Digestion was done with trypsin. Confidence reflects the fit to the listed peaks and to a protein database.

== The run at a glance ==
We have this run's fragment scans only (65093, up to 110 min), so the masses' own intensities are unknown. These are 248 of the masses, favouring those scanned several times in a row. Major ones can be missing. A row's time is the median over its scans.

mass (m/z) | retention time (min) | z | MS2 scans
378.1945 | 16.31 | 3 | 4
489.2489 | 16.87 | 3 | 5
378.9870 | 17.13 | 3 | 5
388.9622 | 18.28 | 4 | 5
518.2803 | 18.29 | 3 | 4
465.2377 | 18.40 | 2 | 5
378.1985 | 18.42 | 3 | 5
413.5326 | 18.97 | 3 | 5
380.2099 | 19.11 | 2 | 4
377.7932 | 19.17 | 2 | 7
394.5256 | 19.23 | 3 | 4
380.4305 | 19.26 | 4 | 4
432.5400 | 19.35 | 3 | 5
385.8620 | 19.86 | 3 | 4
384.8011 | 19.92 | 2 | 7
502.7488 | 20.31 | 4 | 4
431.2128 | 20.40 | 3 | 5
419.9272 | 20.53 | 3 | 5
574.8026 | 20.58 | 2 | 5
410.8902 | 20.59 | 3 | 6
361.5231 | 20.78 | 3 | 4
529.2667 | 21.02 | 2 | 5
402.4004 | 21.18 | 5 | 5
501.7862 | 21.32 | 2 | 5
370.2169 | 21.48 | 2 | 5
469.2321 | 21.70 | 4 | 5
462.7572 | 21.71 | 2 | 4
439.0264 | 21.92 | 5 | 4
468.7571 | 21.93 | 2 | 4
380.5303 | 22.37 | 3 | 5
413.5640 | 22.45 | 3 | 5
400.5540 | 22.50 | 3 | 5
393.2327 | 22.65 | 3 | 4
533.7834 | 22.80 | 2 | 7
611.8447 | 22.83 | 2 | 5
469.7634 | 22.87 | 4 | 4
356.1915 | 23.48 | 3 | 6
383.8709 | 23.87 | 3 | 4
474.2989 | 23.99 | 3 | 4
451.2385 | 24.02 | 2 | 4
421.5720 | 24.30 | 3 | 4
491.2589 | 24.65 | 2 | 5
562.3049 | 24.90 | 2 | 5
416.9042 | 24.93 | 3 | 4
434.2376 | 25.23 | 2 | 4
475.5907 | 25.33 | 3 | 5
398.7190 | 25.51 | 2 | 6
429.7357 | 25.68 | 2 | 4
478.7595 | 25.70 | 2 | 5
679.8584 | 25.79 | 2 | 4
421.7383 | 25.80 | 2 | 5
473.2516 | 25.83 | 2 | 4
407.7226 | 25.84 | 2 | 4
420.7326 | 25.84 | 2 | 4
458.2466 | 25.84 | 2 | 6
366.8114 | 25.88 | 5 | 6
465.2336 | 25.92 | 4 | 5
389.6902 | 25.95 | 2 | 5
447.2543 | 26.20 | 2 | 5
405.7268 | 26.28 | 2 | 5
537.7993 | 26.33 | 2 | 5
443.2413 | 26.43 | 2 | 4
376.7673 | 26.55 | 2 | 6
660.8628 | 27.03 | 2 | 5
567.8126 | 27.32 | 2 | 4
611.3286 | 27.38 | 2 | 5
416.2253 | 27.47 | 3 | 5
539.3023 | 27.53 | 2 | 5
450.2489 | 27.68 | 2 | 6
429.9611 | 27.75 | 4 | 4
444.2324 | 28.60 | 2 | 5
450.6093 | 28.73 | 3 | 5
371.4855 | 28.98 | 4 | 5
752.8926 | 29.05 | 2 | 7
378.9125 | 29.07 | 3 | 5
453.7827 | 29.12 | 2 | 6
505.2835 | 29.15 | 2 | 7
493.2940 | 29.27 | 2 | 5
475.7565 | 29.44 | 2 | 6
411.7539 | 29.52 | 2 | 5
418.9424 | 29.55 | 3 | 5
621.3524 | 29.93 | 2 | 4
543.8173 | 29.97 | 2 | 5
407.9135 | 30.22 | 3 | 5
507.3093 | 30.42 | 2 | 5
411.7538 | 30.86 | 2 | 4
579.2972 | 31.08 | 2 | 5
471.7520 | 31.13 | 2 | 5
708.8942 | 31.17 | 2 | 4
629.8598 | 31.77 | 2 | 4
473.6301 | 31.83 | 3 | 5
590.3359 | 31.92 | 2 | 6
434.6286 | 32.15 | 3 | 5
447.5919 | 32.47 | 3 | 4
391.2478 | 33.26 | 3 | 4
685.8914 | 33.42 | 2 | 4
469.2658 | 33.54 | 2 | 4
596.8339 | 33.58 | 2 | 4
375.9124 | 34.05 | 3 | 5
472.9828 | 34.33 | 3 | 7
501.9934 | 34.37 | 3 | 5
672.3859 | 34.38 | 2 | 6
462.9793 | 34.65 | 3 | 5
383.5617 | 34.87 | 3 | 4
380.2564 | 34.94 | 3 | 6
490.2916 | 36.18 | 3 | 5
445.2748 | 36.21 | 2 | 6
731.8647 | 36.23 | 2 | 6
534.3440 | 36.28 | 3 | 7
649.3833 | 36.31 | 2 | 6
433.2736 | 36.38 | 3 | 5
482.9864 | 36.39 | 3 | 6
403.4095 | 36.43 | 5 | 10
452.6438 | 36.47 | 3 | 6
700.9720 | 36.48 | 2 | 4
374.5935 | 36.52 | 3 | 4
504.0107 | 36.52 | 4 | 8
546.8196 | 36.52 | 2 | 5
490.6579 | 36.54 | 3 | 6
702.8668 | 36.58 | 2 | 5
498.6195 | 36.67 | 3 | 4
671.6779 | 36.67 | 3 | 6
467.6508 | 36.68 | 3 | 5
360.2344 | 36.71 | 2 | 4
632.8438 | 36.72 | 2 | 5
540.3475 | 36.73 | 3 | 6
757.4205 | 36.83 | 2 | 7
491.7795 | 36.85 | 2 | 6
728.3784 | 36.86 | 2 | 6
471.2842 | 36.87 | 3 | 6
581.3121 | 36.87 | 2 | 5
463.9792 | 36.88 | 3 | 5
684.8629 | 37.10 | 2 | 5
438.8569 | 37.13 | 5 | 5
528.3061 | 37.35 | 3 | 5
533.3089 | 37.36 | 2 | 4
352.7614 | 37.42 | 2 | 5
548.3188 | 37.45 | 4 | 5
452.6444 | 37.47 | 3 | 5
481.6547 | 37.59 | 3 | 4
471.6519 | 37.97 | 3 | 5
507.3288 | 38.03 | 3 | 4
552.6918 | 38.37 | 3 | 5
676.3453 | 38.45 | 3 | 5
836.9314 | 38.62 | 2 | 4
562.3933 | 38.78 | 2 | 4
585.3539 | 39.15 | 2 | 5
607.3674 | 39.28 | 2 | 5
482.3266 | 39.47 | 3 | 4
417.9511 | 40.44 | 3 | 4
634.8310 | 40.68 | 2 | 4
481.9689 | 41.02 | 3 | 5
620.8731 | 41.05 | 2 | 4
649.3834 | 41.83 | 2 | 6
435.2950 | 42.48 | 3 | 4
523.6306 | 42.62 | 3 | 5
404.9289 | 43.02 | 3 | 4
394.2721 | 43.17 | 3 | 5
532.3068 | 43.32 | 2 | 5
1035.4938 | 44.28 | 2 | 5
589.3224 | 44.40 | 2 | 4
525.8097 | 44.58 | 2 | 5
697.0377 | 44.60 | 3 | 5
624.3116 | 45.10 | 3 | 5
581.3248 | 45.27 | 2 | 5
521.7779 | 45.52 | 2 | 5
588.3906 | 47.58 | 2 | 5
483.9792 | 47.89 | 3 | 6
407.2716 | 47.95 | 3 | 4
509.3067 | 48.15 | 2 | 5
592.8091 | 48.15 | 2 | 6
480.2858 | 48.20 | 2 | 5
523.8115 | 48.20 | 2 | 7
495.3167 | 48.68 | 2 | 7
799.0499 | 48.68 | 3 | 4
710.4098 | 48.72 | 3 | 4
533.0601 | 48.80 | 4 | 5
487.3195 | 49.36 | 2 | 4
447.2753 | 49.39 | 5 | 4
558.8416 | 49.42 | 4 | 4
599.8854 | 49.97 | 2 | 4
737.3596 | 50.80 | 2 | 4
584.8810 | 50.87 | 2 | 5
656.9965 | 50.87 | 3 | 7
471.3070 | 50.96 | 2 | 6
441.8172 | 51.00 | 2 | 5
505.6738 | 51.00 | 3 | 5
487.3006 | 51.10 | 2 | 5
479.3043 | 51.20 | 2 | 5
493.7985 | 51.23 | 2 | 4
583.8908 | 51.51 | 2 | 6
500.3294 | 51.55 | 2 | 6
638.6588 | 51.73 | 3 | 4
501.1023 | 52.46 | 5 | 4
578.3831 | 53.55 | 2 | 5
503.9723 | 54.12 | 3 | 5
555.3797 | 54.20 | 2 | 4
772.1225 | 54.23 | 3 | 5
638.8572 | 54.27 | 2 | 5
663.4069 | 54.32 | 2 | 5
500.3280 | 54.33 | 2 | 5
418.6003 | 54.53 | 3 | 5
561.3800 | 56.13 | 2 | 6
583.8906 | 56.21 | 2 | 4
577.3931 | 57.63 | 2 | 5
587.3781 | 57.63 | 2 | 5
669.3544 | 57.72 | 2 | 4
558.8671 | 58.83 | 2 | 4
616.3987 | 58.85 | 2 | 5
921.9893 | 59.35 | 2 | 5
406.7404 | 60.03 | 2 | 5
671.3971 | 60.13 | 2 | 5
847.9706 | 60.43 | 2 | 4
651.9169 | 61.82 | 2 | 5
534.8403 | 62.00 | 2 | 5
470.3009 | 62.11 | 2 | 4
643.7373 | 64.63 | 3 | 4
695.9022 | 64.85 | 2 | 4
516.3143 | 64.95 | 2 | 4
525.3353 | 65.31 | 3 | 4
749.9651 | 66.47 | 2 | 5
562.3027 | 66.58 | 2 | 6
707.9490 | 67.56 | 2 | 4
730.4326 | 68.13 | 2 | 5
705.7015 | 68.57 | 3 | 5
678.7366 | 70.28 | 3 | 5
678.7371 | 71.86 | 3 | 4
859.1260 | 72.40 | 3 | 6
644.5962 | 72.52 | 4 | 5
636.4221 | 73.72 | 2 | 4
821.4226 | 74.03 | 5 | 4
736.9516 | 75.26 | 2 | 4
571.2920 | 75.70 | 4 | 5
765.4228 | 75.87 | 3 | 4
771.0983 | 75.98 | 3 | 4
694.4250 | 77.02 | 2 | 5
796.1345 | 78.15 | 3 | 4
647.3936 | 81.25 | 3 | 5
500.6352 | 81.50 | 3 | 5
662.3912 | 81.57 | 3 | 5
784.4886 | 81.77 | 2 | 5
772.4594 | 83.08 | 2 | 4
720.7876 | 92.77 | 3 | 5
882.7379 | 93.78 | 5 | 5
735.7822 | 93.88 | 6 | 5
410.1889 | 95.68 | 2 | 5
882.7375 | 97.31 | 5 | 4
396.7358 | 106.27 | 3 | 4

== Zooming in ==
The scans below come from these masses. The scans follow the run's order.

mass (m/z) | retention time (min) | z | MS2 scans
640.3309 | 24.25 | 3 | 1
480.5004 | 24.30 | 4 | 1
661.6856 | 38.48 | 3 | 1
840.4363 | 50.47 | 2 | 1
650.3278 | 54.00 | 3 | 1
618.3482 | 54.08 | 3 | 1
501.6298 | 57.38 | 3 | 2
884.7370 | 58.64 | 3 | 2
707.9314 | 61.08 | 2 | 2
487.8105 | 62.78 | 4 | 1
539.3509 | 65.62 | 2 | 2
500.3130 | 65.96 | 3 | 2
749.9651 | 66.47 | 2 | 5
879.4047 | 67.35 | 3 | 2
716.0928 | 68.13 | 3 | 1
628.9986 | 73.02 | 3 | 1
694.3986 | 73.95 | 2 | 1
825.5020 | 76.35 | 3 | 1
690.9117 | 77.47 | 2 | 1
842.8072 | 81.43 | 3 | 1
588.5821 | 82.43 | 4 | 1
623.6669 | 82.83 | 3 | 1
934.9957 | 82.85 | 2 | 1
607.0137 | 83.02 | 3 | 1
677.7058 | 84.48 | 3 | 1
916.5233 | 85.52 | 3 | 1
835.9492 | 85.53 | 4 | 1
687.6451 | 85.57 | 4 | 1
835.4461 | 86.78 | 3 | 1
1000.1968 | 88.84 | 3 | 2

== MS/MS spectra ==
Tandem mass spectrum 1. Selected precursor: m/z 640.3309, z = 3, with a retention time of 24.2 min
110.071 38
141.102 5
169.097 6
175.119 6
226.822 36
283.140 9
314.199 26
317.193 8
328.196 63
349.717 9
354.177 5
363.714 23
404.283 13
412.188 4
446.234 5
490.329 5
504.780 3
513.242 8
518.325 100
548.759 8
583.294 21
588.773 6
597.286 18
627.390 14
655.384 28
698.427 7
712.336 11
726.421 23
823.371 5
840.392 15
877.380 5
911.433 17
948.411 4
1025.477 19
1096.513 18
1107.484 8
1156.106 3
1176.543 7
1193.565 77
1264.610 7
Proposed peptide: [TMTpro]-VNHAPANAQEHEAAR
Conf.: high
Alternatives: -
Identified fragments: 518.325 (b(2)+), 1193.565 (y(11)+), 328.196 (b(3)++), 110.071 (imm(H)), 655.384 (b(3)+), 726.421 (b(4)+), 363.714 (b(4)++), 583.294 (y(5)+), 1025.477 (y(9)+), 1096.513 (y(10)+), 597.286 (y(11)++), 911.433 (y(8)+), 840.392 (y(7)+), 627.390 (a(3)+), 404.283 (b(1)+), 712.336 (y(6)+), 283.140 (int. PAN), 548.759 (y(10)++), 317.193 (y(3)+), 513.242 (y(9)++), 1176.543 (y(11)-NH3+), 698.427 (a(4)+), 1264.610 (y(12)+), 175.119 (y(1)+), 588.773 (y(11)-NH3++), 169.097 (int. AP), 354.177 (int. APAN), 141.102 (int. AP-CO), 446.234 (y(4)+), 490.329 (a(2)+), 823.371 (y(7)-NH3+), 412.188 (y(7)-NH3++), 504.780 (b(7)++)

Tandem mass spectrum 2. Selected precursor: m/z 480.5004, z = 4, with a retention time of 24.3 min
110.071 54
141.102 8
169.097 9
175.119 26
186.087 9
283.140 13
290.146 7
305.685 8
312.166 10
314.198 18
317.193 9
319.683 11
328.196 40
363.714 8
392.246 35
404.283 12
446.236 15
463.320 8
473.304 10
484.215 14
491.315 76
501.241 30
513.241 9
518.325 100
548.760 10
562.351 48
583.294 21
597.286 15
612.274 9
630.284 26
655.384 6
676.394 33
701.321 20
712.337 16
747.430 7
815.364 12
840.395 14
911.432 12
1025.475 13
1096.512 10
Same neutral mass as scan 1, at another charge and at about the same time. Shared peaks include scan 1's y(6)+, y(7)+, y(8)+, y(9)+, y(9)++, y(10)+, y(10)++ and y(11)++.
Proposed peptide: [TMTpro]-VNHAPANAQEHEAAR
Conf.: high
Alternatives: -
Identified fragments: 518.325 (b(2)+), 110.071 (imm(H)), 328.196 (b(3)++), 175.119 (y(1)+), 583.294 (y(5)+), 712.337 (y(6)+), 446.236 (y(4)+), 597.286 (y(11)++), 840.395 (y(7)+), 1025.475 (y(9)+), 283.140 (int. PAN), 911.432 (y(8)+), 404.283 (b(1)+), 319.683 (b(3)-NH3++), 1096.512 (y(10)+), 548.760 (y(10)++), 513.241 (y(9)++), 186.087 (int. AN), 317.193 (y(3)+), 169.097 (int. AP), 141.102 (int. AP-CO), 363.714 (b(4)++), 655.384 (b(3)+)

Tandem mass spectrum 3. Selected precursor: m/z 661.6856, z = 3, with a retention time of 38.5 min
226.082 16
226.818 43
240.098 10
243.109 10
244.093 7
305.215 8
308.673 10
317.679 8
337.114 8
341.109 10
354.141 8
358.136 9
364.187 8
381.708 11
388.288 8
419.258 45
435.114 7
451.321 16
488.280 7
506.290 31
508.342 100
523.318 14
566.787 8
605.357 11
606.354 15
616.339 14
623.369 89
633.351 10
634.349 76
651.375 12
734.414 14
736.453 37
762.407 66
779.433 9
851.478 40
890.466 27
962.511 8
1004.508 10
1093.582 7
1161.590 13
Proposed peptide: [TMTpro]-NSQQQNQDLS[Formyl]GK[TMTpro]
Conf.: fairly high
Alternatives: -
Identified fragments: 508.342 (y(2)+), 623.369 (y(3)+), 634.349 (b(3)+), 762.407 (b(4)+), 419.258 (b(1)+), 851.478 (y(5)+), 736.453 (y(4)+), 506.290 (b(2)+), 890.466 (b(5)+), 451.321 (y(1)+), 606.354 (a(3)+), 616.339 (b(3)-H2O+), 734.414 (a(4)+), 605.357 (y(3)-H2O+), 243.109 (int. QN), 1004.508 (b(6)+), 358.136 (int. NQD), 305.215 (whole tag), 962.511 (y(6)-NH3+), 488.280 (b(2)-H2O+), 1093.582 (y(7)+), 244.093 (int. QD)

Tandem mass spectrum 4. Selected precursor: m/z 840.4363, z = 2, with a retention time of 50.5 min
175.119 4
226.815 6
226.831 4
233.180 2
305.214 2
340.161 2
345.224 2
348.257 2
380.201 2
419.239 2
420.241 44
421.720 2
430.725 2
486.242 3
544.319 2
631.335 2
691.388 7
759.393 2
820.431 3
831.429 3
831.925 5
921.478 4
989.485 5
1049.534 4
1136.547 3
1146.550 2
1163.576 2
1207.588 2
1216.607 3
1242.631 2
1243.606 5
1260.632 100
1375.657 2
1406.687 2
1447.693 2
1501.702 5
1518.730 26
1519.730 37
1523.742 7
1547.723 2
Proposed peptide: [TMTpro]-DPNQTEFAQAVR
Conf.: high
Alternatives: -
Identified fragments: 1260.632 (y(11)+), 420.241 (b(1)+), 691.388 (y(6)+), 989.485 (b(6)+), 1243.606 (y(11)-NH3+), 831.925 (p-NH3++), 175.119 (y(1)+), 921.478 (y(8)+), 1049.534 (y(9)+), 831.429 (p-H2O++), 820.431 (y(7)+), 1136.547 (b(7)+), 345.224 (y(3)+), 1146.550 (y(10)-NH3+), 759.393 (b(4)+), 305.214 (whole tag), 1406.687 (b(10)+), 544.319 (y(5)+), 631.335 (b(3)+), 1242.631 (y(11)-H2O+), 1207.588 (b(8)+), 340.161 (int. PNQ), 1163.576 (y(10)+)

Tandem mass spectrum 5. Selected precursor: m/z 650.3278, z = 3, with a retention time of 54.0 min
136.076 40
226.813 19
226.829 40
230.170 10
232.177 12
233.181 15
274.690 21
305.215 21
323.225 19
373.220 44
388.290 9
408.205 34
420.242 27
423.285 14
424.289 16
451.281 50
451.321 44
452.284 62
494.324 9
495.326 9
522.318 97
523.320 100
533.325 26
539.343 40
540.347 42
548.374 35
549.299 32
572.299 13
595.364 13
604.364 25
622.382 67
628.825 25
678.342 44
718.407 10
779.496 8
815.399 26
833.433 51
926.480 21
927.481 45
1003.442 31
Proposed peptide: [TMTpro]-DIANDIGMHESTVSR
Conf.: high
Alternatives: -
Identified fragments: 833.433 (b(5)+), 678.342 (y(6)+), 408.205 (y(7)++), 549.299 (y(5)+), 420.242 (b(1)+), 815.399 (y(7)+), 533.325 (b(2)+), 604.364 (b(3)+), 305.215 (whole tag), 718.407 (b(4)+)

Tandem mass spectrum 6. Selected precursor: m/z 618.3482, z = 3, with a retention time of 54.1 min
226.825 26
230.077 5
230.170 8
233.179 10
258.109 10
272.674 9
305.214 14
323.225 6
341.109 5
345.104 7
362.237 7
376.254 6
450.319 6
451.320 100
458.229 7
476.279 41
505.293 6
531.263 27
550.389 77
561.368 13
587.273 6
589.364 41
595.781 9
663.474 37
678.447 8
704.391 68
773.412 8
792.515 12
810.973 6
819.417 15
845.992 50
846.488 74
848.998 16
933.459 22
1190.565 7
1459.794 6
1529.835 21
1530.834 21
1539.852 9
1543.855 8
Proposed peptide: [TMTpro]-GNLDN[Deamidated]NQELVK[TMTpro]
Conf.: high
Alternatives: -
Identified fragments: 451.320 (y(1)+), 550.389 (y(2)+), 704.391 (b(4)+), 476.279 (b(2)+), 589.364 (b(3)+), 663.474 (y(3)+), 933.459 (b(6)+), 819.417 (b(5)+), 305.214 (whole tag), 561.368 (a(3)+), 792.515 (y(4)+), 258.109 (int. QE), 345.104 (int. DN[Deamidated]N), 362.237 (b(1)+), 1190.565 (b(8)+), 230.077 (int. N[Deamidated]N)

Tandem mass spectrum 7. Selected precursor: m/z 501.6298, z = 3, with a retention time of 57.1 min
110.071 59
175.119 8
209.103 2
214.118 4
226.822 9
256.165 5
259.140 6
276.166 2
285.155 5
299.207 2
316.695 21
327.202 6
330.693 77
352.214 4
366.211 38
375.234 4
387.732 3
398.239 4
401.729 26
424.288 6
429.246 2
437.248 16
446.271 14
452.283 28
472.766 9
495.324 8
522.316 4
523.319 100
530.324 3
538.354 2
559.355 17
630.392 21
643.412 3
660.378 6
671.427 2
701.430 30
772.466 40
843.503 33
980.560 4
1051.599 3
Proposed peptide: [TMTpro]-FAHAAAAIAVTR
Conf.: high
Alternatives: -
Identified fragments: 523.319 (b(2)+), 330.693 (b(3)++), 110.071 (imm(H)), 772.466 (y(8)+), 366.211 (b(4)++), 843.503 (y(9)+), 701.430 (y(7)+), 452.283 (b(1)+), 401.729 (b(5)++), 630.392 (y(6)+), 559.355 (y(5)+), 437.248 (b(6)++), 446.271 (y(4)+), 472.766 (b(7)++), 175.119 (y(1)+), 495.324 (a(2)+), 259.140 (y(2)-NH3+), 327.202 (int. AAAI), 660.378 (b(3)+), 424.288 (a(1)+), 256.165 (int. AAI), 285.155 (int. AAAA), 214.118 (int. AAA), 375.234 (y(3)+), 980.560 (y(10)+), 1051.599 (y(11)+), 209.103 (int. AH), 429.246 (y(4)-NH3+), 276.166 (y(2)+)

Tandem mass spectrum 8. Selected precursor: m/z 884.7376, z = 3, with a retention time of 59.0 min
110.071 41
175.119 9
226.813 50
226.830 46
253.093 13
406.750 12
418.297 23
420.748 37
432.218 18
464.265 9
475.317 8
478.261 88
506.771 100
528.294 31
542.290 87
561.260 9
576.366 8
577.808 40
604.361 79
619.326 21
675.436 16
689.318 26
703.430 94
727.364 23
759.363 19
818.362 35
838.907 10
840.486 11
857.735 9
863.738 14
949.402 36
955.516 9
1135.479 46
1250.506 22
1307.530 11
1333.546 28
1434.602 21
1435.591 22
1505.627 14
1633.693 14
Proposed peptide: [TMTpro]-IGEVHDGAATM[Oxidation]DWMEQEQER
Conf.: high
Alternatives: -
Identified fragments: 506.771 (b(7)++), 703.430 (b(4)+), 478.261 (b(6)++), 542.290 (b(8)++), 604.361 (b(3)+), 1135.479 (y(8)+), 110.071 (imm(H)), 577.808 (b(9)++), 420.748 (b(5)++), 949.402 (y(7)+), 818.362 (y(6)+), 1333.546 (y(10)-CH4SO+), 689.318 (y(5)+), 418.297 (b(1)+), 1250.506 (y(9)+), 619.326 (b(10)-H2O++), 759.363 (b(12)++), 432.218 (y(3)+), 675.436 (a(4)+), 1505.627 (y(12)-CH4SO+), 1633.693 (y(14)-CH4SO+), 253.093 (int. HD), 840.486 (b(5)+), 955.516 (b(6)+), 561.260 (y(4)+), 175.119 (y(1)+), 576.366 (a(3)+), 475.317 (b(2)+)

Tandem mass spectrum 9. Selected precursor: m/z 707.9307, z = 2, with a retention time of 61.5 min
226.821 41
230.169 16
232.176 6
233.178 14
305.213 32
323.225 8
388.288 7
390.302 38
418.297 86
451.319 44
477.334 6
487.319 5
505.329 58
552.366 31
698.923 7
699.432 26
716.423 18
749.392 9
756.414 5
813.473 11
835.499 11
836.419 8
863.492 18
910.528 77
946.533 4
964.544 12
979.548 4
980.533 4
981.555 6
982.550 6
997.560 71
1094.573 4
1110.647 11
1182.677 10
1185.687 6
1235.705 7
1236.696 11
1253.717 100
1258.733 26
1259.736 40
Proposed peptide: [TMTpro]-ISPNFTK[TMTpro]
Conf.: fairly high
Alternatives: -
Identified fragments: 418.297 (b(1)+), 910.528 (y(5)+), 997.560 (y(6)+), 505.329 (b(2)+), 451.319 (y(1)+), 390.302 (a(1)+), 305.213 (whole tag), 552.366 (y(2)+), 699.432 (y(3)+), 716.423 (b(4)+), 863.492 (b(5)+), 964.544 (b(6)+), 813.473 (y(4)+), 835.499 (a(5)+), 698.923 (p-H2O++), 477.334 (a(2)+), 487.319 (b(2)-H2O+), 980.533 (y(6)-NH3+), 946.533 (b(6)-H2O+), 979.548 (y(6)-H2O+)

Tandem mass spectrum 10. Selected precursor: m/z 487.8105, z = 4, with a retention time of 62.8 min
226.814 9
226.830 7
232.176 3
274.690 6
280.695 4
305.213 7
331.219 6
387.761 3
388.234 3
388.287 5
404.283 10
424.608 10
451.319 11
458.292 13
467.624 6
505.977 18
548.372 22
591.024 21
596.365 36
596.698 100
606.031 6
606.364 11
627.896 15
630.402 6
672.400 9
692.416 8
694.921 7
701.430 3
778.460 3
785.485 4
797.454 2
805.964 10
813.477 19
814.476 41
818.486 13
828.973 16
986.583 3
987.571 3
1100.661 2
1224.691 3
Proposed peptide: [TMTpro]-VREILSLREPK[TMTpro]
Conf.: high
Alternatives: -
Identified fragments: 548.372 (y(2)+), 627.896 (b(8)-NH3++), 451.319 (y(1)+), 404.283 (b(1)+), 424.608 (b(8)+++), 672.400 (b(3)-NH3+), 692.416 (b(9)-NH3++), 305.213 (whole tag), 694.921 (y(9)++), 274.690 (y(2)++), 467.624 (b(9)+++), 630.402 (y(8)++), 280.695 (b(2)++), 785.485 (b(4)-NH3+)

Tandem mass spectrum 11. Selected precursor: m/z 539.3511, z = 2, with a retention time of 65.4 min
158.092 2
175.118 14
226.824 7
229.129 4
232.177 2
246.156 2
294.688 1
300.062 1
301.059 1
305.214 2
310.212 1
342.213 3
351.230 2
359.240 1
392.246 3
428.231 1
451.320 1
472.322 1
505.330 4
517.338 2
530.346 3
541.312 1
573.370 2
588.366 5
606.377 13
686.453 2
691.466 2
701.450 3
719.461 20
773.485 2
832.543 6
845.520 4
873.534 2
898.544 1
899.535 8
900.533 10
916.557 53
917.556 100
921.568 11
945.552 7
Proposed peptide: [TMTpro]-SLTLLAR
Conf.: high
Alternatives: -
Identified fragments: 719.461 (b(4)+), 175.118 (y(1)+), 606.377 (b(3)+), 832.543 (b(5)+), 588.366 (b(3)-H2O+), 505.330 (b(2)+), 229.129 (y(2)-NH3+), 701.450 (b(4)-H2O+), 342.213 (y(3)-NH3+), 530.346 (p-H2O++), 392.246 (b(1)+), 686.453 (y(6)+), 246.156 (y(2)+), 305.214 (whole tag), 158.092 (y(1)-NH3+), 691.466 (a(4)+), 573.370 (y(5)+), 359.240 (y(3)+), 472.322 (y(4)+)

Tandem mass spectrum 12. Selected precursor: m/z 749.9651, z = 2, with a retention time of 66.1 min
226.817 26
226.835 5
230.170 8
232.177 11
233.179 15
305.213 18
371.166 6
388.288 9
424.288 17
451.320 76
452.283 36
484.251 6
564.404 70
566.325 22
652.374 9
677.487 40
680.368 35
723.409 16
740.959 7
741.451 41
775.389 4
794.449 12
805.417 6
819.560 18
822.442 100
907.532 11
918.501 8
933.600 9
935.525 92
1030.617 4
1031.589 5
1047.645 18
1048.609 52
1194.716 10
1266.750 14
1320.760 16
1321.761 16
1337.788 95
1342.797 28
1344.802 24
Proposed peptide: [TMTpro]-FNNAAIIK[TMTpro]
Conf.: high
Alternatives: -
Identified fragments: 822.442 (b(5)+), 935.525 (b(6)+), 451.320 (y(1)+), 564.404 (y(2)+), 1048.609 (b(7)+), 741.451 (p-NH3++), 677.487 (y(3)+), 452.283 (b(1)+), 680.368 (b(3)+), 566.325 (b(2)+), 305.213 (whole tag), 819.560 (y(5)+), 1047.645 (y(7)+), 424.288 (a(1)+), 794.449 (a(5)+), 907.532 (a(6)+), 652.374 (a(3)+), 933.600 (y(6)+), 918.501 (b(6)-NH3+), 740.959 (p-H2O++), 805.417 (b(5)-NH3+), 371.166 (int. NNAA), 1031.589 (b(7)-NH3+)

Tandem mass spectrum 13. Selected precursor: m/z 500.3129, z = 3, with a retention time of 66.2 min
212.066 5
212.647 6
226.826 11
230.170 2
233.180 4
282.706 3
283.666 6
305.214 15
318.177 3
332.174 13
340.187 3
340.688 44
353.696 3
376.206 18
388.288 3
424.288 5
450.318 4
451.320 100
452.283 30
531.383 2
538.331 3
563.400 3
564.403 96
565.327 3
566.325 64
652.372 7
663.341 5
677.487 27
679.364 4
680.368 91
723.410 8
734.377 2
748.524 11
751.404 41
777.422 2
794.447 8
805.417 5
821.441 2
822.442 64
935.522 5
Same neutral mass as scan 12, in a different charge state and at about the same time. Shared peaks include scan 12's b(1)+, b(2)+, b(3)+, b(5)+, b(6)+, y(1)+, y(2)+ and y(3)+.
Proposed peptide: [TMTpro]-FNNAAIIK[TMTpro]
Conf.: high
Alternatives: -
Identified fragments: 451.320 (y(1)+), 564.403 (y(2)+), 680.368 (b(3)+), 822.442 (b(5)+), 566.325 (b(2)+), 751.404 (b(4)+), 452.283 (b(1)+), 677.487 (y(3)+), 305.214 (whole tag), 748.524 (y(4)+), 723.410 (a(4)+), 794.447 (a(5)+), 652.372 (a(3)+), 805.417 (b(5)-NH3+), 663.341 (b(3)-NH3+), 424.288 (a(1)+), 935.522 (b(6)+), 538.331 (a(2)+), 282.706 (y(2)++), 734.377 (b(4)-NH3+)

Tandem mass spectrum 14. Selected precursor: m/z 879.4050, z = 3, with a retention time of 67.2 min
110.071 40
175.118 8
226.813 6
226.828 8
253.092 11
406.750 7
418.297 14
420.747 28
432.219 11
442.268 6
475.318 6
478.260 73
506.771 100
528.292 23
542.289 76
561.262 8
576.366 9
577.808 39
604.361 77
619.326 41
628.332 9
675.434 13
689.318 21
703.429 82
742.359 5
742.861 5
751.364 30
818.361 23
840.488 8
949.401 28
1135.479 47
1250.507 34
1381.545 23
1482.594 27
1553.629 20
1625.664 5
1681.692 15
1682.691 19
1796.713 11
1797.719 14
Relative to scan 8, the neutral mass is about 16.00 Da lighter. The peaks in common include that scan's y(1)+, y(3)+, y(4)+, y(5)+, y(6)+, y(7)+, y(8)+ and y(9)+. Moved by the same mass, divided by the ion's charge: scan 8's b(12)++ to 751.364.
Proposed peptide: [TMTpro]-IGEVHDGAATMDWMEQEQER
Conf.: high
Alternatives: -
Identified fragments: 506.771 (b(7)++), 703.429 (b(4)+), 604.361 (b(3)+), 542.289 (b(8)++), 478.260 (b(6)++), 1135.479 (y(8)+), 619.326 (b(10)-H2O++), 110.071 (imm(H)), 577.808 (b(9)++), 1250.507 (y(9)+), 751.364 (b(12)++), 420.747 (b(5)++), 949.401 (y(7)+), 1482.594 (y(11)+), 818.361 (y(6)+), 1381.545 (y(10)+), 689.318 (y(5)+), 1553.629 (y(12)+), 1682.691 (y(14)+ M+1), 1681.692 (y(14)+), 1797.719 (y(15)+ M+1), 418.297 (b(1)+), 675.434 (a(4)+), 1796.713 (y(15)+), 253.092 (int. HD), 432.219 (y(3)+), 628.332 (b(10)++), 576.366 (a(3)+), 175.118 (y(1)+), 840.488 (b(5)+), 561.262 (y(4)+), 475.318 (b(2)+), 742.861 (b(12)-H2O++ M+1), 742.359 (b(12)-H2O++)

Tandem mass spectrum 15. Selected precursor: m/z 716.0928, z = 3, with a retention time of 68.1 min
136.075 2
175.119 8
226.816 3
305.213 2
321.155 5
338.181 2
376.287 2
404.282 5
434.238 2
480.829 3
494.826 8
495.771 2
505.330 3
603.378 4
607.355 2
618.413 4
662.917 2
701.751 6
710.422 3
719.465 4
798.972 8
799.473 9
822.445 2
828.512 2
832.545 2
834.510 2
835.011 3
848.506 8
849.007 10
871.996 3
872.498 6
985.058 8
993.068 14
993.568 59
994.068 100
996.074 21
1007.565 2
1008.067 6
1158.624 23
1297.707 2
Proposed peptide: [TMTpro]-VTLTLRPAPANTGVIYR
Conf.: high
Alternatives: -
Identified fragments: 1158.624 (y(11)+), 849.007 (b(14)++ M+1), 799.473 (b(13)++ M+1), 848.506 (b(14)++), 175.119 (y(1)+), 494.826 (b(6)++), 798.972 (b(13)++), 872.498 (y(16)++ M+1), 404.282 (b(1)+), 321.155 (y(2)-NH3+), 719.465 (b(4)+), 618.413 (b(3)+), 871.996 (y(16)++), 505.330 (b(2)+), 710.422 (p-NH3+++), 136.075 (imm(Y)), 662.917 (b(10)++), 822.445 (y(7)+), 1297.707 (y(12)-NH3+), 376.287 (a(1)+), 832.545 (b(5)+), 495.771 (y(9)++), 338.181 (y(2)+), 305.213 (whole tag), 607.355 (y(5)+), 434.238 (y(3)-NH3+)

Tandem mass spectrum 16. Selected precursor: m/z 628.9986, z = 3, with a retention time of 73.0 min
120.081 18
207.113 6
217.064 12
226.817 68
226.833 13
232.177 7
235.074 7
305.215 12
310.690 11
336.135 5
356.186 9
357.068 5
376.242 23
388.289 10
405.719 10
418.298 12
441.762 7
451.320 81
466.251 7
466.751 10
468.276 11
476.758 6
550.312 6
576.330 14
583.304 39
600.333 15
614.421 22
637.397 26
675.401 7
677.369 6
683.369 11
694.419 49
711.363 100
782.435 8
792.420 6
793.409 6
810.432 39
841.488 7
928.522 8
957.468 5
Proposed peptide: [TMTpro]-YDQVM[Oxidation]SFGWK[TMTpro]
Conf.: high
Alternatives: -
Identified fragments: 711.363 (b(3)+), 451.320 (y(1)+), 694.419 (y(3)+), 810.432 (b(4)+), 583.304 (b(2)+), 637.397 (y(2)+), 120.081 (imm(F)), 217.064 (int. M[Oxidation]S-H2O), 305.215 (whole tag), 310.690 (y(2)-NH3++), 468.276 (b(1)+), 683.369 (a(3)+), 782.435 (a(4)+), 928.522 (y(5)+), 841.488 (y(4)+), 235.074 (int. M[Oxidation]S), 792.420 (b(4)-H2O+), 793.409 (b(4)-NH3+), 957.468 (b(5)+)

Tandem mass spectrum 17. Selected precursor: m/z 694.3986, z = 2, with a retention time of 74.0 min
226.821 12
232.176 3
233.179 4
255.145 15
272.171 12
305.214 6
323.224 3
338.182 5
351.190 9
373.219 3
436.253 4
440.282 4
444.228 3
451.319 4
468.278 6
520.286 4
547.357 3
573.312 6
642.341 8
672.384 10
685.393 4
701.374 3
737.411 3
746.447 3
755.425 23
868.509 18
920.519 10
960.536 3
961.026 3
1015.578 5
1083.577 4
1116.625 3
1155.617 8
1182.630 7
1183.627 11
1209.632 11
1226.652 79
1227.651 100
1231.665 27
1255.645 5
Proposed peptide: [TMTpro]-YSSLIFTPR
Conf.: high
Alternatives: -
Identified fragments: 755.425 (b(4)+), 868.509 (b(5)+), 255.145 (y(2)-NH3+), 272.171 (y(2)+), 920.519 (y(8)+), 642.341 (b(3)+), 468.278 (b(1)+), 305.214 (whole tag), 1015.578 (b(6)+), 520.286 (y(4)+), 440.282 (a(1)+), 685.393 (p-H2O++), 373.219 (y(3)+), 1116.625 (b(7)+), 737.411 (b(4)-H2O+)

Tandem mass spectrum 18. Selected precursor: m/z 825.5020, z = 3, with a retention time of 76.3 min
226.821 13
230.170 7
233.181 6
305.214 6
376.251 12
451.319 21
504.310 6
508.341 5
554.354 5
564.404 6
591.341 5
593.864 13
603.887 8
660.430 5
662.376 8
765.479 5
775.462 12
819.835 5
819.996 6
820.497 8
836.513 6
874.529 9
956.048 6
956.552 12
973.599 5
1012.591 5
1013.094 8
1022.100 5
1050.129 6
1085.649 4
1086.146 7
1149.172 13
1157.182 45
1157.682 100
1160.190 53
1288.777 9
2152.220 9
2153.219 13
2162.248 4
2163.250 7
Proposed peptide: [TMTpro]-AGASALVVGRPILEASNIK[TMTpro]
Conf.: high
Alternatives: -
Identified fragments: 451.319 (y(1)+), 593.864 (b(10)++), 376.251 (b(1)+), 956.552 (b(17)++ M+1), 775.462 (b(6)+), 874.529 (b(7)+), 1288.777 (y(9)+), 662.376 (b(5)+), 820.497 (b(14)++ M+1), 1013.094 (y(17)-NH3++), 305.214 (whole tag), 956.048 (b(17)++), 504.310 (b(3)+), 564.404 (y(2)+), 836.513 (y(5)+), 1050.129 (y(18)++), 819.996 (b(14)++), 765.479 (y(4)+), 973.599 (b(8)+), 1012.591 (b(18)++), 591.341 (b(4)+)

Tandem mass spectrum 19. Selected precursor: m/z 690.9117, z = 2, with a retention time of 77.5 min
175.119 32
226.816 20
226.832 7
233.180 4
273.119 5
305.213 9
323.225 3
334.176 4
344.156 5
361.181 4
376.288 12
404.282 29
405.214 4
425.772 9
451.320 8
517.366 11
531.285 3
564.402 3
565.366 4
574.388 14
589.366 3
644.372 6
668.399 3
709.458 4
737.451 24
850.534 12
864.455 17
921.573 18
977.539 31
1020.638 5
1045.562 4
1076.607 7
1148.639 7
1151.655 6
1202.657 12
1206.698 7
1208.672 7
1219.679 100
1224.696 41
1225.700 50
Proposed peptide: [TMTpro]-VLGYIAVADR
Conf.: high
Alternatives: -
Identified fragments: 175.119 (y(1)+), 977.539 (y(9)+), 404.282 (b(1)+), 737.451 (b(4)+), 921.573 (b(6)+), 864.455 (y(8)+), 574.388 (b(3)+), 376.288 (a(1)+), 850.534 (b(5)+), 517.366 (b(2)+), 305.213 (whole tag), 1206.698 (b(9)+), 644.372 (y(6)+), 1020.638 (b(7)+), 344.156 (y(3)-NH3+), 273.119 (y(2)-NH3+), 334.176 (int. LGY), 405.214 (int. GYIA), 361.181 (y(3)+), 709.458 (a(4)+), 531.285 (y(5)+)

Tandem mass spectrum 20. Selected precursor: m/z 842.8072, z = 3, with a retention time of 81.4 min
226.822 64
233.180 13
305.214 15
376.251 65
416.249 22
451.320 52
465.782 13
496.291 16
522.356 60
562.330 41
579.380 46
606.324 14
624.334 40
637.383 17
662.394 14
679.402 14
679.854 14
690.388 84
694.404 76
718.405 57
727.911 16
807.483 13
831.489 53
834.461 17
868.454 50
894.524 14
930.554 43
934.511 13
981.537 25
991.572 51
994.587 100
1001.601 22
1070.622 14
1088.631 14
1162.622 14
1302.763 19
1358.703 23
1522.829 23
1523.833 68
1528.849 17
Proposed peptide: [TMTpro]-AVQDLVASLM[Oxidation]TSPSINGAK[TMTpro]
Conf.: high
Alternatives: -
Identified fragments: 376.251 (b(1)+), 522.356 (y(2)+), 718.405 (b(4)+), 831.489 (b(5)+), 451.320 (y(1)+), 579.380 (y(3)+), 930.554 (b(6)+), 1001.601 (b(7)+), 305.214 (whole tag), 1070.622 (b(8)-H2O+), 1088.631 (b(8)+)
Another precursor seems to contribute: [TMTpro]-AWQPFLDAK[TMTpro] (2+, m/z 842.49): 562.330 (b(2)+), 637.383 (y(3)+), 690.388 (b(3)+), 934.511 (b(5)+), 994.587 (y(6)+), 1162.622 (b(7)+)

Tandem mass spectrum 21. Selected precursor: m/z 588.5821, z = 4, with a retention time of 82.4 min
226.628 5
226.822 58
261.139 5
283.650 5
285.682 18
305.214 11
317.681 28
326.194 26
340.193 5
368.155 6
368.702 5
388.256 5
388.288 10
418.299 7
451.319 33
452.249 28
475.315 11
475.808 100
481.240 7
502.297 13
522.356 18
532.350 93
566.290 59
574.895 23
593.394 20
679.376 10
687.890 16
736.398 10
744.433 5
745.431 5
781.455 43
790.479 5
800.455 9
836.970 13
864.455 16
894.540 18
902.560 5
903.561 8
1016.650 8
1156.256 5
Proposed peptide: [TMTpro]-M[Oxidation]NIGQILETHLGMAAK[TMTpro]
Conf.: high
Alternatives: -
Identified fragments: 566.290 (b(2)+), 781.455 (y(5)+), 451.319 (y(1)+), 452.249 (b(1)+), 593.394 (y(3)+), 894.540 (y(6)+), 522.356 (y(2)+), 864.455 (b(5)+), 687.890 (y(10)++), 836.970 (y(13)++), 502.297 (b(2)-CH4SO+), 305.214 (whole tag), 736.398 (b(4)+), 679.376 (b(3)+), 800.455 (b(5)-CH4SO+), 481.240 (int. LETH), 368.155 (int. ETH), 744.433 (y(11)++)

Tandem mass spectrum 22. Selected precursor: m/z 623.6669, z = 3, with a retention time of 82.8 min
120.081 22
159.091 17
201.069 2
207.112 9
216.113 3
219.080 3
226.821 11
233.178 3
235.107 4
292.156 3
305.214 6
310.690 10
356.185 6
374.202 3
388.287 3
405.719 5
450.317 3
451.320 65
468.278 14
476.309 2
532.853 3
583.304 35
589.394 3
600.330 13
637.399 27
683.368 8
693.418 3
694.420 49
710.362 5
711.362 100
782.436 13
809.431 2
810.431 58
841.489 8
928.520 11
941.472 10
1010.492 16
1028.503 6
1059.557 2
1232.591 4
Against scan 16, the neutral mass is about 16.00 Da lighter. Shared peaks include that scan's b(2)+, b(3)+, b(4)+, y(1)+, y(2)+, y(3)+, y(4)+ and y(5)+. Moved by the same mass: that scan's b(5)+ to 941.472.
Proposed peptide: [TMTpro]-YDQVMSFGWK[TMTpro]
Conf.: high
Alternatives: -
Identified fragments: 711.362 (b(3)+), 451.320 (y(1)+), 810.431 (b(4)+), 694.420 (y(3)+), 583.304 (b(2)+), 637.399 (y(2)+), 120.081 (imm(F)), 159.091 (imm(W)), 1010.492 (b(6)-H2O+), 468.278 (b(1)+), 782.436 (a(4)+), 928.520 (y(5)+), 941.472 (b(5)+), 310.690 (y(2)-NH3++), 207.112 (int. SF-CO), 683.368 (a(3)+), 841.489 (y(4)+), 305.214 (whole tag), 1028.503 (b(6)+), 1232.591 (b(8)+), 235.107 (int. SF), 219.080 (int. MS), 1059.557 (y(6)+), 201.069 (int. MS-H2O)

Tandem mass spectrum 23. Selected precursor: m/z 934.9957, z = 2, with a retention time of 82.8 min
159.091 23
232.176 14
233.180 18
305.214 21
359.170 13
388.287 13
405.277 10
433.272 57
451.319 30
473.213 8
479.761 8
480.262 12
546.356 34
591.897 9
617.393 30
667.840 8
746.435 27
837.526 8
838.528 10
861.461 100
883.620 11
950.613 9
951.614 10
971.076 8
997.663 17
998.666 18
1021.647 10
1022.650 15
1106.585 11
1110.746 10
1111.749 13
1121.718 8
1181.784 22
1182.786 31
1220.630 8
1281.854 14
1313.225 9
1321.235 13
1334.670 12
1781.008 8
Proposed peptide: [TMTpro]-YDQVMSFGWK[TMTpro]
Conf.: low
Alternatives: -
Identified fragments: 451.319 (y(1)+), 159.091 (imm(W)), 305.214 (whole tag)
Another precursor seems to contribute: [TMTpro]-QLAEDPFNNWVALNK[TMTpro]K[TMTpro] (3+, m/z 933.87): 546.356 (b(2)+), 617.393 (b(3)+), 746.435 (b(4)+), 861.461 (b(5)+), 883.620 (y(2)+), 997.663 (y(3)+), 1110.746 (y(4)+), 1181.784 (y(5)+)

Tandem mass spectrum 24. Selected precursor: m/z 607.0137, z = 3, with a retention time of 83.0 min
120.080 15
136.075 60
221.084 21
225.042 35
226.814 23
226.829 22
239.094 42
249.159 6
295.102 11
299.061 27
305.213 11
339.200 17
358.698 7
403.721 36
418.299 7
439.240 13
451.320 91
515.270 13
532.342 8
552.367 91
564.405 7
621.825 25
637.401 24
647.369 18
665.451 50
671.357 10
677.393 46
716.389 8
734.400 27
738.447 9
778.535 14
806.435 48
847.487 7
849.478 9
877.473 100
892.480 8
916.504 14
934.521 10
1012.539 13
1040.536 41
Proposed peptide: [TMTpro]-INDSLSFTWK[TMTpro]
Conf.: high
Alternatives: -
Identified fragments: 451.320 (y(1)+), 734.400 (b(4)+), 637.401 (y(2)+), 647.369 (b(3)+), 120.080 (imm(F)), 916.504 (b(6)-H2O+), 305.213 (whole tag), 934.521 (b(6)+), 738.447 (y(3)+), 716.389 (b(4)-H2O+), 532.342 (b(2)+), 418.299 (b(1)+), 847.487 (b(5)+)

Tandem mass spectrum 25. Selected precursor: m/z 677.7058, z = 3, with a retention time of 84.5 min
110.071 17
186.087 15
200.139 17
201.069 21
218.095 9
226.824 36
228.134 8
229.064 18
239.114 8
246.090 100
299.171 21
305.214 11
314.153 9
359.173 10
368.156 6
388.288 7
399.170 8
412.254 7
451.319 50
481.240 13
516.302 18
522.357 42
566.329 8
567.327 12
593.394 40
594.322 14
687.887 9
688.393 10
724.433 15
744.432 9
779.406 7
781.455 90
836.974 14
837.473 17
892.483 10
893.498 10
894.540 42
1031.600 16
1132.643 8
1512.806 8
Relative to scan 21, the neutral mass is about 320.20 Da lighter. Shared peaks include that scan's y(1)+, y(2)+, y(3)+, y(5)+, y(6)+, y(10)++, y(11)++ and y(13)++. Moved by the same mass: that scan's b(2)+ to 246.090, b(3)+ to 359.173.
Proposed peptide: MNIGQILETHLGMAAK[TMTpro]
Conf.: high
Alternatives: -
Identified fragments: 246.090 (b(2)+), 781.455 (y(5)+), 451.319 (y(1)+), 894.540 (y(6)+), 522.357 (y(2)+), 593.394 (y(3)+), 299.171 (int. IGQ), 229.064 (b(2)-NH3+), 516.302 (y(7)++), 110.071 (imm(H)), 837.473 (y(13)++ M+1), 200.139 (int. NI-CO), 1031.600 (y(7)+), 724.433 (y(4)+), 186.087 (int. GQ), 836.974 (y(13)++), 481.240 (int. LETH), 305.214 (whole tag), 688.393 (y(10)++ M+1), 359.173 (b(3)+), 687.887 (y(10)++), 218.095 (a(2)+), 744.432 (y(11)++), 239.114 (int. TH), 1132.643 (y(8)+), 399.170 (b(4)-NH3+), 228.134 (int. NI), 412.254 (int. IGQI), 368.156 (int. ETH)

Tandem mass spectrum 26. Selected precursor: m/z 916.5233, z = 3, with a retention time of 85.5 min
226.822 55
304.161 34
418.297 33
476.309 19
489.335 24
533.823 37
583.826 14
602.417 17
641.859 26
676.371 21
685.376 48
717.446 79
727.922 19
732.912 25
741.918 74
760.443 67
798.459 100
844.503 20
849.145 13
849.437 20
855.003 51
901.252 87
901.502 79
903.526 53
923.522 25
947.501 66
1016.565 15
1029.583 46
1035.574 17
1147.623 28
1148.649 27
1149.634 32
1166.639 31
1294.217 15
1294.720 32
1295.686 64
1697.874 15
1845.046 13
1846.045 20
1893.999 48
Proposed peptide: [TMTpro]-IAIDWPQTSGLILSPK[TMTpro]DER
Conf.: fairly high
Alternatives: -
Identified fragments: 717.446 (b(4)+), 903.526 (b(5)+), 304.161 (y(2)+), 418.297 (b(1)+), 1148.649 (y(7)+), 489.335 (b(2)+), 1846.045 (y(14)+ M+1), 602.417 (b(3)+), 1035.574 (y(6)+), 1845.046 (y(14)+)

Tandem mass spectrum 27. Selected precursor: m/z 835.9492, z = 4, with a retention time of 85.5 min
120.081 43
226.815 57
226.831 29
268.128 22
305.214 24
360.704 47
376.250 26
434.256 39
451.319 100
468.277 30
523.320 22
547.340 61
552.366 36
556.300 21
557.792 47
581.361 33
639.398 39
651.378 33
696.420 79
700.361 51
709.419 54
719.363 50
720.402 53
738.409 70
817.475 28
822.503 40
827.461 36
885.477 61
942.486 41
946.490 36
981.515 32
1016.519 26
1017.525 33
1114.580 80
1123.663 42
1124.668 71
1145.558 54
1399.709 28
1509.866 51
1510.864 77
Proposed peptide: [TMTpro]-AFQSFMEPADK[TMTpro]TPNLLDMGSTK[TMTpro]
Conf.: high
Alternatives: -
Identified fragments: 451.319 (y(1)+), 696.420 (y(4)+), 738.409 (b(4)+), 885.477 (b(5)+), 1145.558 (b(7)+), 720.402 (b(4)-H2O+), 120.081 (imm(F)), 942.486 (y(6)+), 639.398 (y(3)+), 552.366 (y(2)+), 827.461 (y(5)+), 651.378 (b(3)+), 1017.525 (b(6)+ M+1), 981.515 (b(12)++), 817.475 (int. PADK[TMTpro]T), 376.250 (b(1)+), 1016.519 (b(6)+), 305.214 (whole tag), 523.320 (b(2)+)

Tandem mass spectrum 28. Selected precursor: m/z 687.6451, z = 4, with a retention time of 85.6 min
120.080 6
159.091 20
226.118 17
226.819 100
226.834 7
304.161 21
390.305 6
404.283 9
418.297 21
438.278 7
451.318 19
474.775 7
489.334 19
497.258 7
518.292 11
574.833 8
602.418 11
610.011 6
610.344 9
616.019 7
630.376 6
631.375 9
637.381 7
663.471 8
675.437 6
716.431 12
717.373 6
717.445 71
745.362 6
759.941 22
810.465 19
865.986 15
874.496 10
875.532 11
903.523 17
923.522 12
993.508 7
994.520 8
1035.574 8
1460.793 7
The same neutral mass as scan 26, at another charge and at about the same time. Shared peaks include scan 26's b(1)+, b(2)+, b(3)+, b(4)+, b(5)+, y(2)+ and y(6)+.
Proposed peptide: [TMTpro]-IAIDWPQTSGLILSPK[TMTpro]DER
Conf.: high
Alternatives: -
Identified fragments: 717.445 (b(4)+), 759.941 (y(11)++), 304.161 (y(2)+), 418.297 (b(1)+), 159.091 (imm(W)), 489.334 (b(2)+), 810.465 (y(12)++), 226.118 (int. PQ), 903.523 (b(5)+), 865.986 (y(13)-NH3++), 716.431 (y(10)++), 602.418 (b(3)+), 518.292 (y(6)++), 875.532 (a(5)+), 874.496 (y(13)++), 631.375 (y(8)++), 1035.574 (y(6)+), 574.833 (y(7)++), 474.775 (y(5)++), 390.305 (a(1)+)

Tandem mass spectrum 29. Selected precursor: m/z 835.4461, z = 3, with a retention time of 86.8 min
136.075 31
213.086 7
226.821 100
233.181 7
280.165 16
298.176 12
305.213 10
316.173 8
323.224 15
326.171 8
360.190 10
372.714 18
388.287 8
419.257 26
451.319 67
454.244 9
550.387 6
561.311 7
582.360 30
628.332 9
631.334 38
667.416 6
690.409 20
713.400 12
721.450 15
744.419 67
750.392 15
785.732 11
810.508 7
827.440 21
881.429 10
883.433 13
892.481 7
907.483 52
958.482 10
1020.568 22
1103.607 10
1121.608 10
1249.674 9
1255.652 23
Proposed peptide: [TMTpro]-NPDLYLTQPSLMNMMK[TMTpro]
Conf.: high
Alternatives: -
Identified fragments: 451.319 (y(1)+), 744.419 (b(4)+), 907.483 (b(5)+), 631.334 (b(3)+), 136.075 (imm(Y)), 582.360 (y(2)+), 419.257 (b(1)+), 1255.652 (y(8)+), 1020.568 (b(6)+), 827.440 (y(4)+), 280.165 (int. PSL-H2O), 298.176 (int. PSL), 713.400 (y(3)+), 1103.607 (b(7)-H2O+), 1121.608 (b(7)+), 958.482 (y(5)+), 305.213 (whole tag), 1249.674 (b(8)+), 628.332 (y(8)++), 326.171 (int. PDL), 213.086 (int. PD)

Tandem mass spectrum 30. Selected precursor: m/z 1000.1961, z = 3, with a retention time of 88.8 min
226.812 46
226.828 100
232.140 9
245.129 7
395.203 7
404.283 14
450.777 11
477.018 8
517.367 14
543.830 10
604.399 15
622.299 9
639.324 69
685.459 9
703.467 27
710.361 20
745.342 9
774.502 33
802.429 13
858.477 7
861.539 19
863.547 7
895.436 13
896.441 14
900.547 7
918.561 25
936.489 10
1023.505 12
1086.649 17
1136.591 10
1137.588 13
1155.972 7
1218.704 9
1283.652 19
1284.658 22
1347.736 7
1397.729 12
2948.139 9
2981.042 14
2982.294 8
Proposed peptide: [TMTpro]-VLSVASGPAMEQQIFLQNAAPFYGR
Conf.: high
Alternatives: -
Identified fragments: 639.324 (y(5)+), 774.502 (b(5)+), 703.467 (b(4)+), 918.561 (b(7)+), 1284.658 (y(11)+ M+1), 710.361 (y(6)+), 1283.652 (y(11)+), 861.539 (b(6)+), 1086.649 (b(9)+), 604.399 (b(3)+), 517.367 (b(2)+), 896.441 (y(8)+ M+1), 404.283 (b(1)+), 1137.588 (y(10)+ M+1), 895.436 (y(8)+), 1023.505 (y(9)+), 1136.591 (y(10)+), 622.299 (y(5)-NH3+), 232.140 (y(2)+), 685.459 (b(4)-H2O+), 900.547 (b(7)-H2O+), 395.203 (y(3)+), 245.129 (int. PF)

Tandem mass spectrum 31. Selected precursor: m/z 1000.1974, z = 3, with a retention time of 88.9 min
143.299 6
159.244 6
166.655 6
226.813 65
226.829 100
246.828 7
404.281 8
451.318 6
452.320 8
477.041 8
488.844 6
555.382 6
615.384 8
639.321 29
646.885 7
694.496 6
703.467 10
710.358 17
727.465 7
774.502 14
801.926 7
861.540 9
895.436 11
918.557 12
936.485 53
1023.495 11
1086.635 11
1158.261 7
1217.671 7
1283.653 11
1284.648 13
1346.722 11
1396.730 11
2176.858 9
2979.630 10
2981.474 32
Same precursor as scan 30 and at about the same time. Recurring here: that scan's b(6)+, b(7)+, b(9)+, y(5)+, y(6)+, y(8)+, y(9)+ and y(11)+.
Proposed peptide: [TMTpro]-VLSVASGPAMEQQIFLQNAAPFYGR
Conf.: high
Alternatives: -
Identified fragments: 639.321 (y(5)+), 710.358 (y(6)+), 774.502 (b(5)+), 1284.648 (y(11)+ M+1), 918.557 (b(7)+), 1283.653 (y(11)+), 1346.722 (b(11)+), 1023.495 (y(9)+), 895.436 (y(8)+), 1396.730 (y(12)+), 1086.635 (b(9)+), 703.467 (b(4)+), 861.540 (b(6)+), 404.281 (b(1)+), 1217.671 (b(10)+)

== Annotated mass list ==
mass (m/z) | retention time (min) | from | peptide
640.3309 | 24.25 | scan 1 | [TMTpro]-VNHAPANAQEHEAAR
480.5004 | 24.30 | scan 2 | [TMTpro]-VNHAPANAQEHEAAR
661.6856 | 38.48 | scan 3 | [TMTpro]-NSQQQNQDLS[Formyl]GK[TMTpro]
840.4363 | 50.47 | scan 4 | [TMTpro]-DPNQTEFAQAVR
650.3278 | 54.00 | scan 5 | [TMTpro]-DIANDIGMHESTVSR
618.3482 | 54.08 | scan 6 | [TMTpro]-GNLDN[Deamidated]NQELVK[TMTpro]
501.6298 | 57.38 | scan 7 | [TMTpro]-FAHAAAAIAVTR
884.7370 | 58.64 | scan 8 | [TMTpro]-IGEVHDGAATM[Oxidation]DWMEQEQER
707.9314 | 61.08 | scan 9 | [TMTpro]-ISPNFTK[TMTpro]
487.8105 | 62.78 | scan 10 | [TMTpro]-VREILSLREPK[TMTpro]
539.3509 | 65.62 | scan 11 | [TMTpro]-SLTLLAR
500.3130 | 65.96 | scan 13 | [TMTpro]-FNNAAIIK[TMTpro]
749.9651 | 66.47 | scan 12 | [TMTpro]-FNNAAIIK[TMTpro]
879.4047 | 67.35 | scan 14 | [TMTpro]-IGEVHDGAATMDWMEQEQER
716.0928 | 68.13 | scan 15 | [TMTpro]-VTLTLRPAPANTGVIYR
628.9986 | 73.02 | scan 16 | [TMTpro]-YDQVM[Oxidation]SFGWK[TMTpro]
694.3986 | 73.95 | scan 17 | [TMTpro]-YSSLIFTPR
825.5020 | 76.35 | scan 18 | [TMTpro]-AGASALVVGRPILEASNIK[TMTpro]
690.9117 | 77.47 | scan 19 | [TMTpro]-VLGYIAVADR
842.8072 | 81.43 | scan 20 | [TMTpro]-AVQDLVASLM[Oxidation]TSPSINGAK[TMTpro]
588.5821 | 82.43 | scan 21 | [TMTpro]-M[Oxidation]NIGQILETHLGMAAK[TMTpro]
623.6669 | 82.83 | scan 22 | [TMTpro]-YDQVMSFGWK[TMTpro]
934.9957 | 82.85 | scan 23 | [TMTpro]-YDQVMSFGWK[TMTpro] (uncertain)
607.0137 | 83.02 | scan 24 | [TMTpro]-INDSLSFTWK[TMTpro]
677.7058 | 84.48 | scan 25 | MNIGQILETHLGMAAK[TMTpro]
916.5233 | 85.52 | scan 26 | [TMTpro]-IAIDWPQTSGLILSPK[TMTpro]DER
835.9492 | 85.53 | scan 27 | [TMTpro]-AFQSFMEPADK[TMTpro]TPNLLDMGSTK[TMTpro]
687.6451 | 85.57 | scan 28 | [TMTpro]-IAIDWPQTSGLILSPK[TMTpro]DER
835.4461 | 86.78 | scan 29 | [TMTpro]-NPDLYLTQPSLMNMMK[TMTpro]
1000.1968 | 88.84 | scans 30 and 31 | [TMTpro]-VLSVASGPAMEQQIFLQNAAPFYGR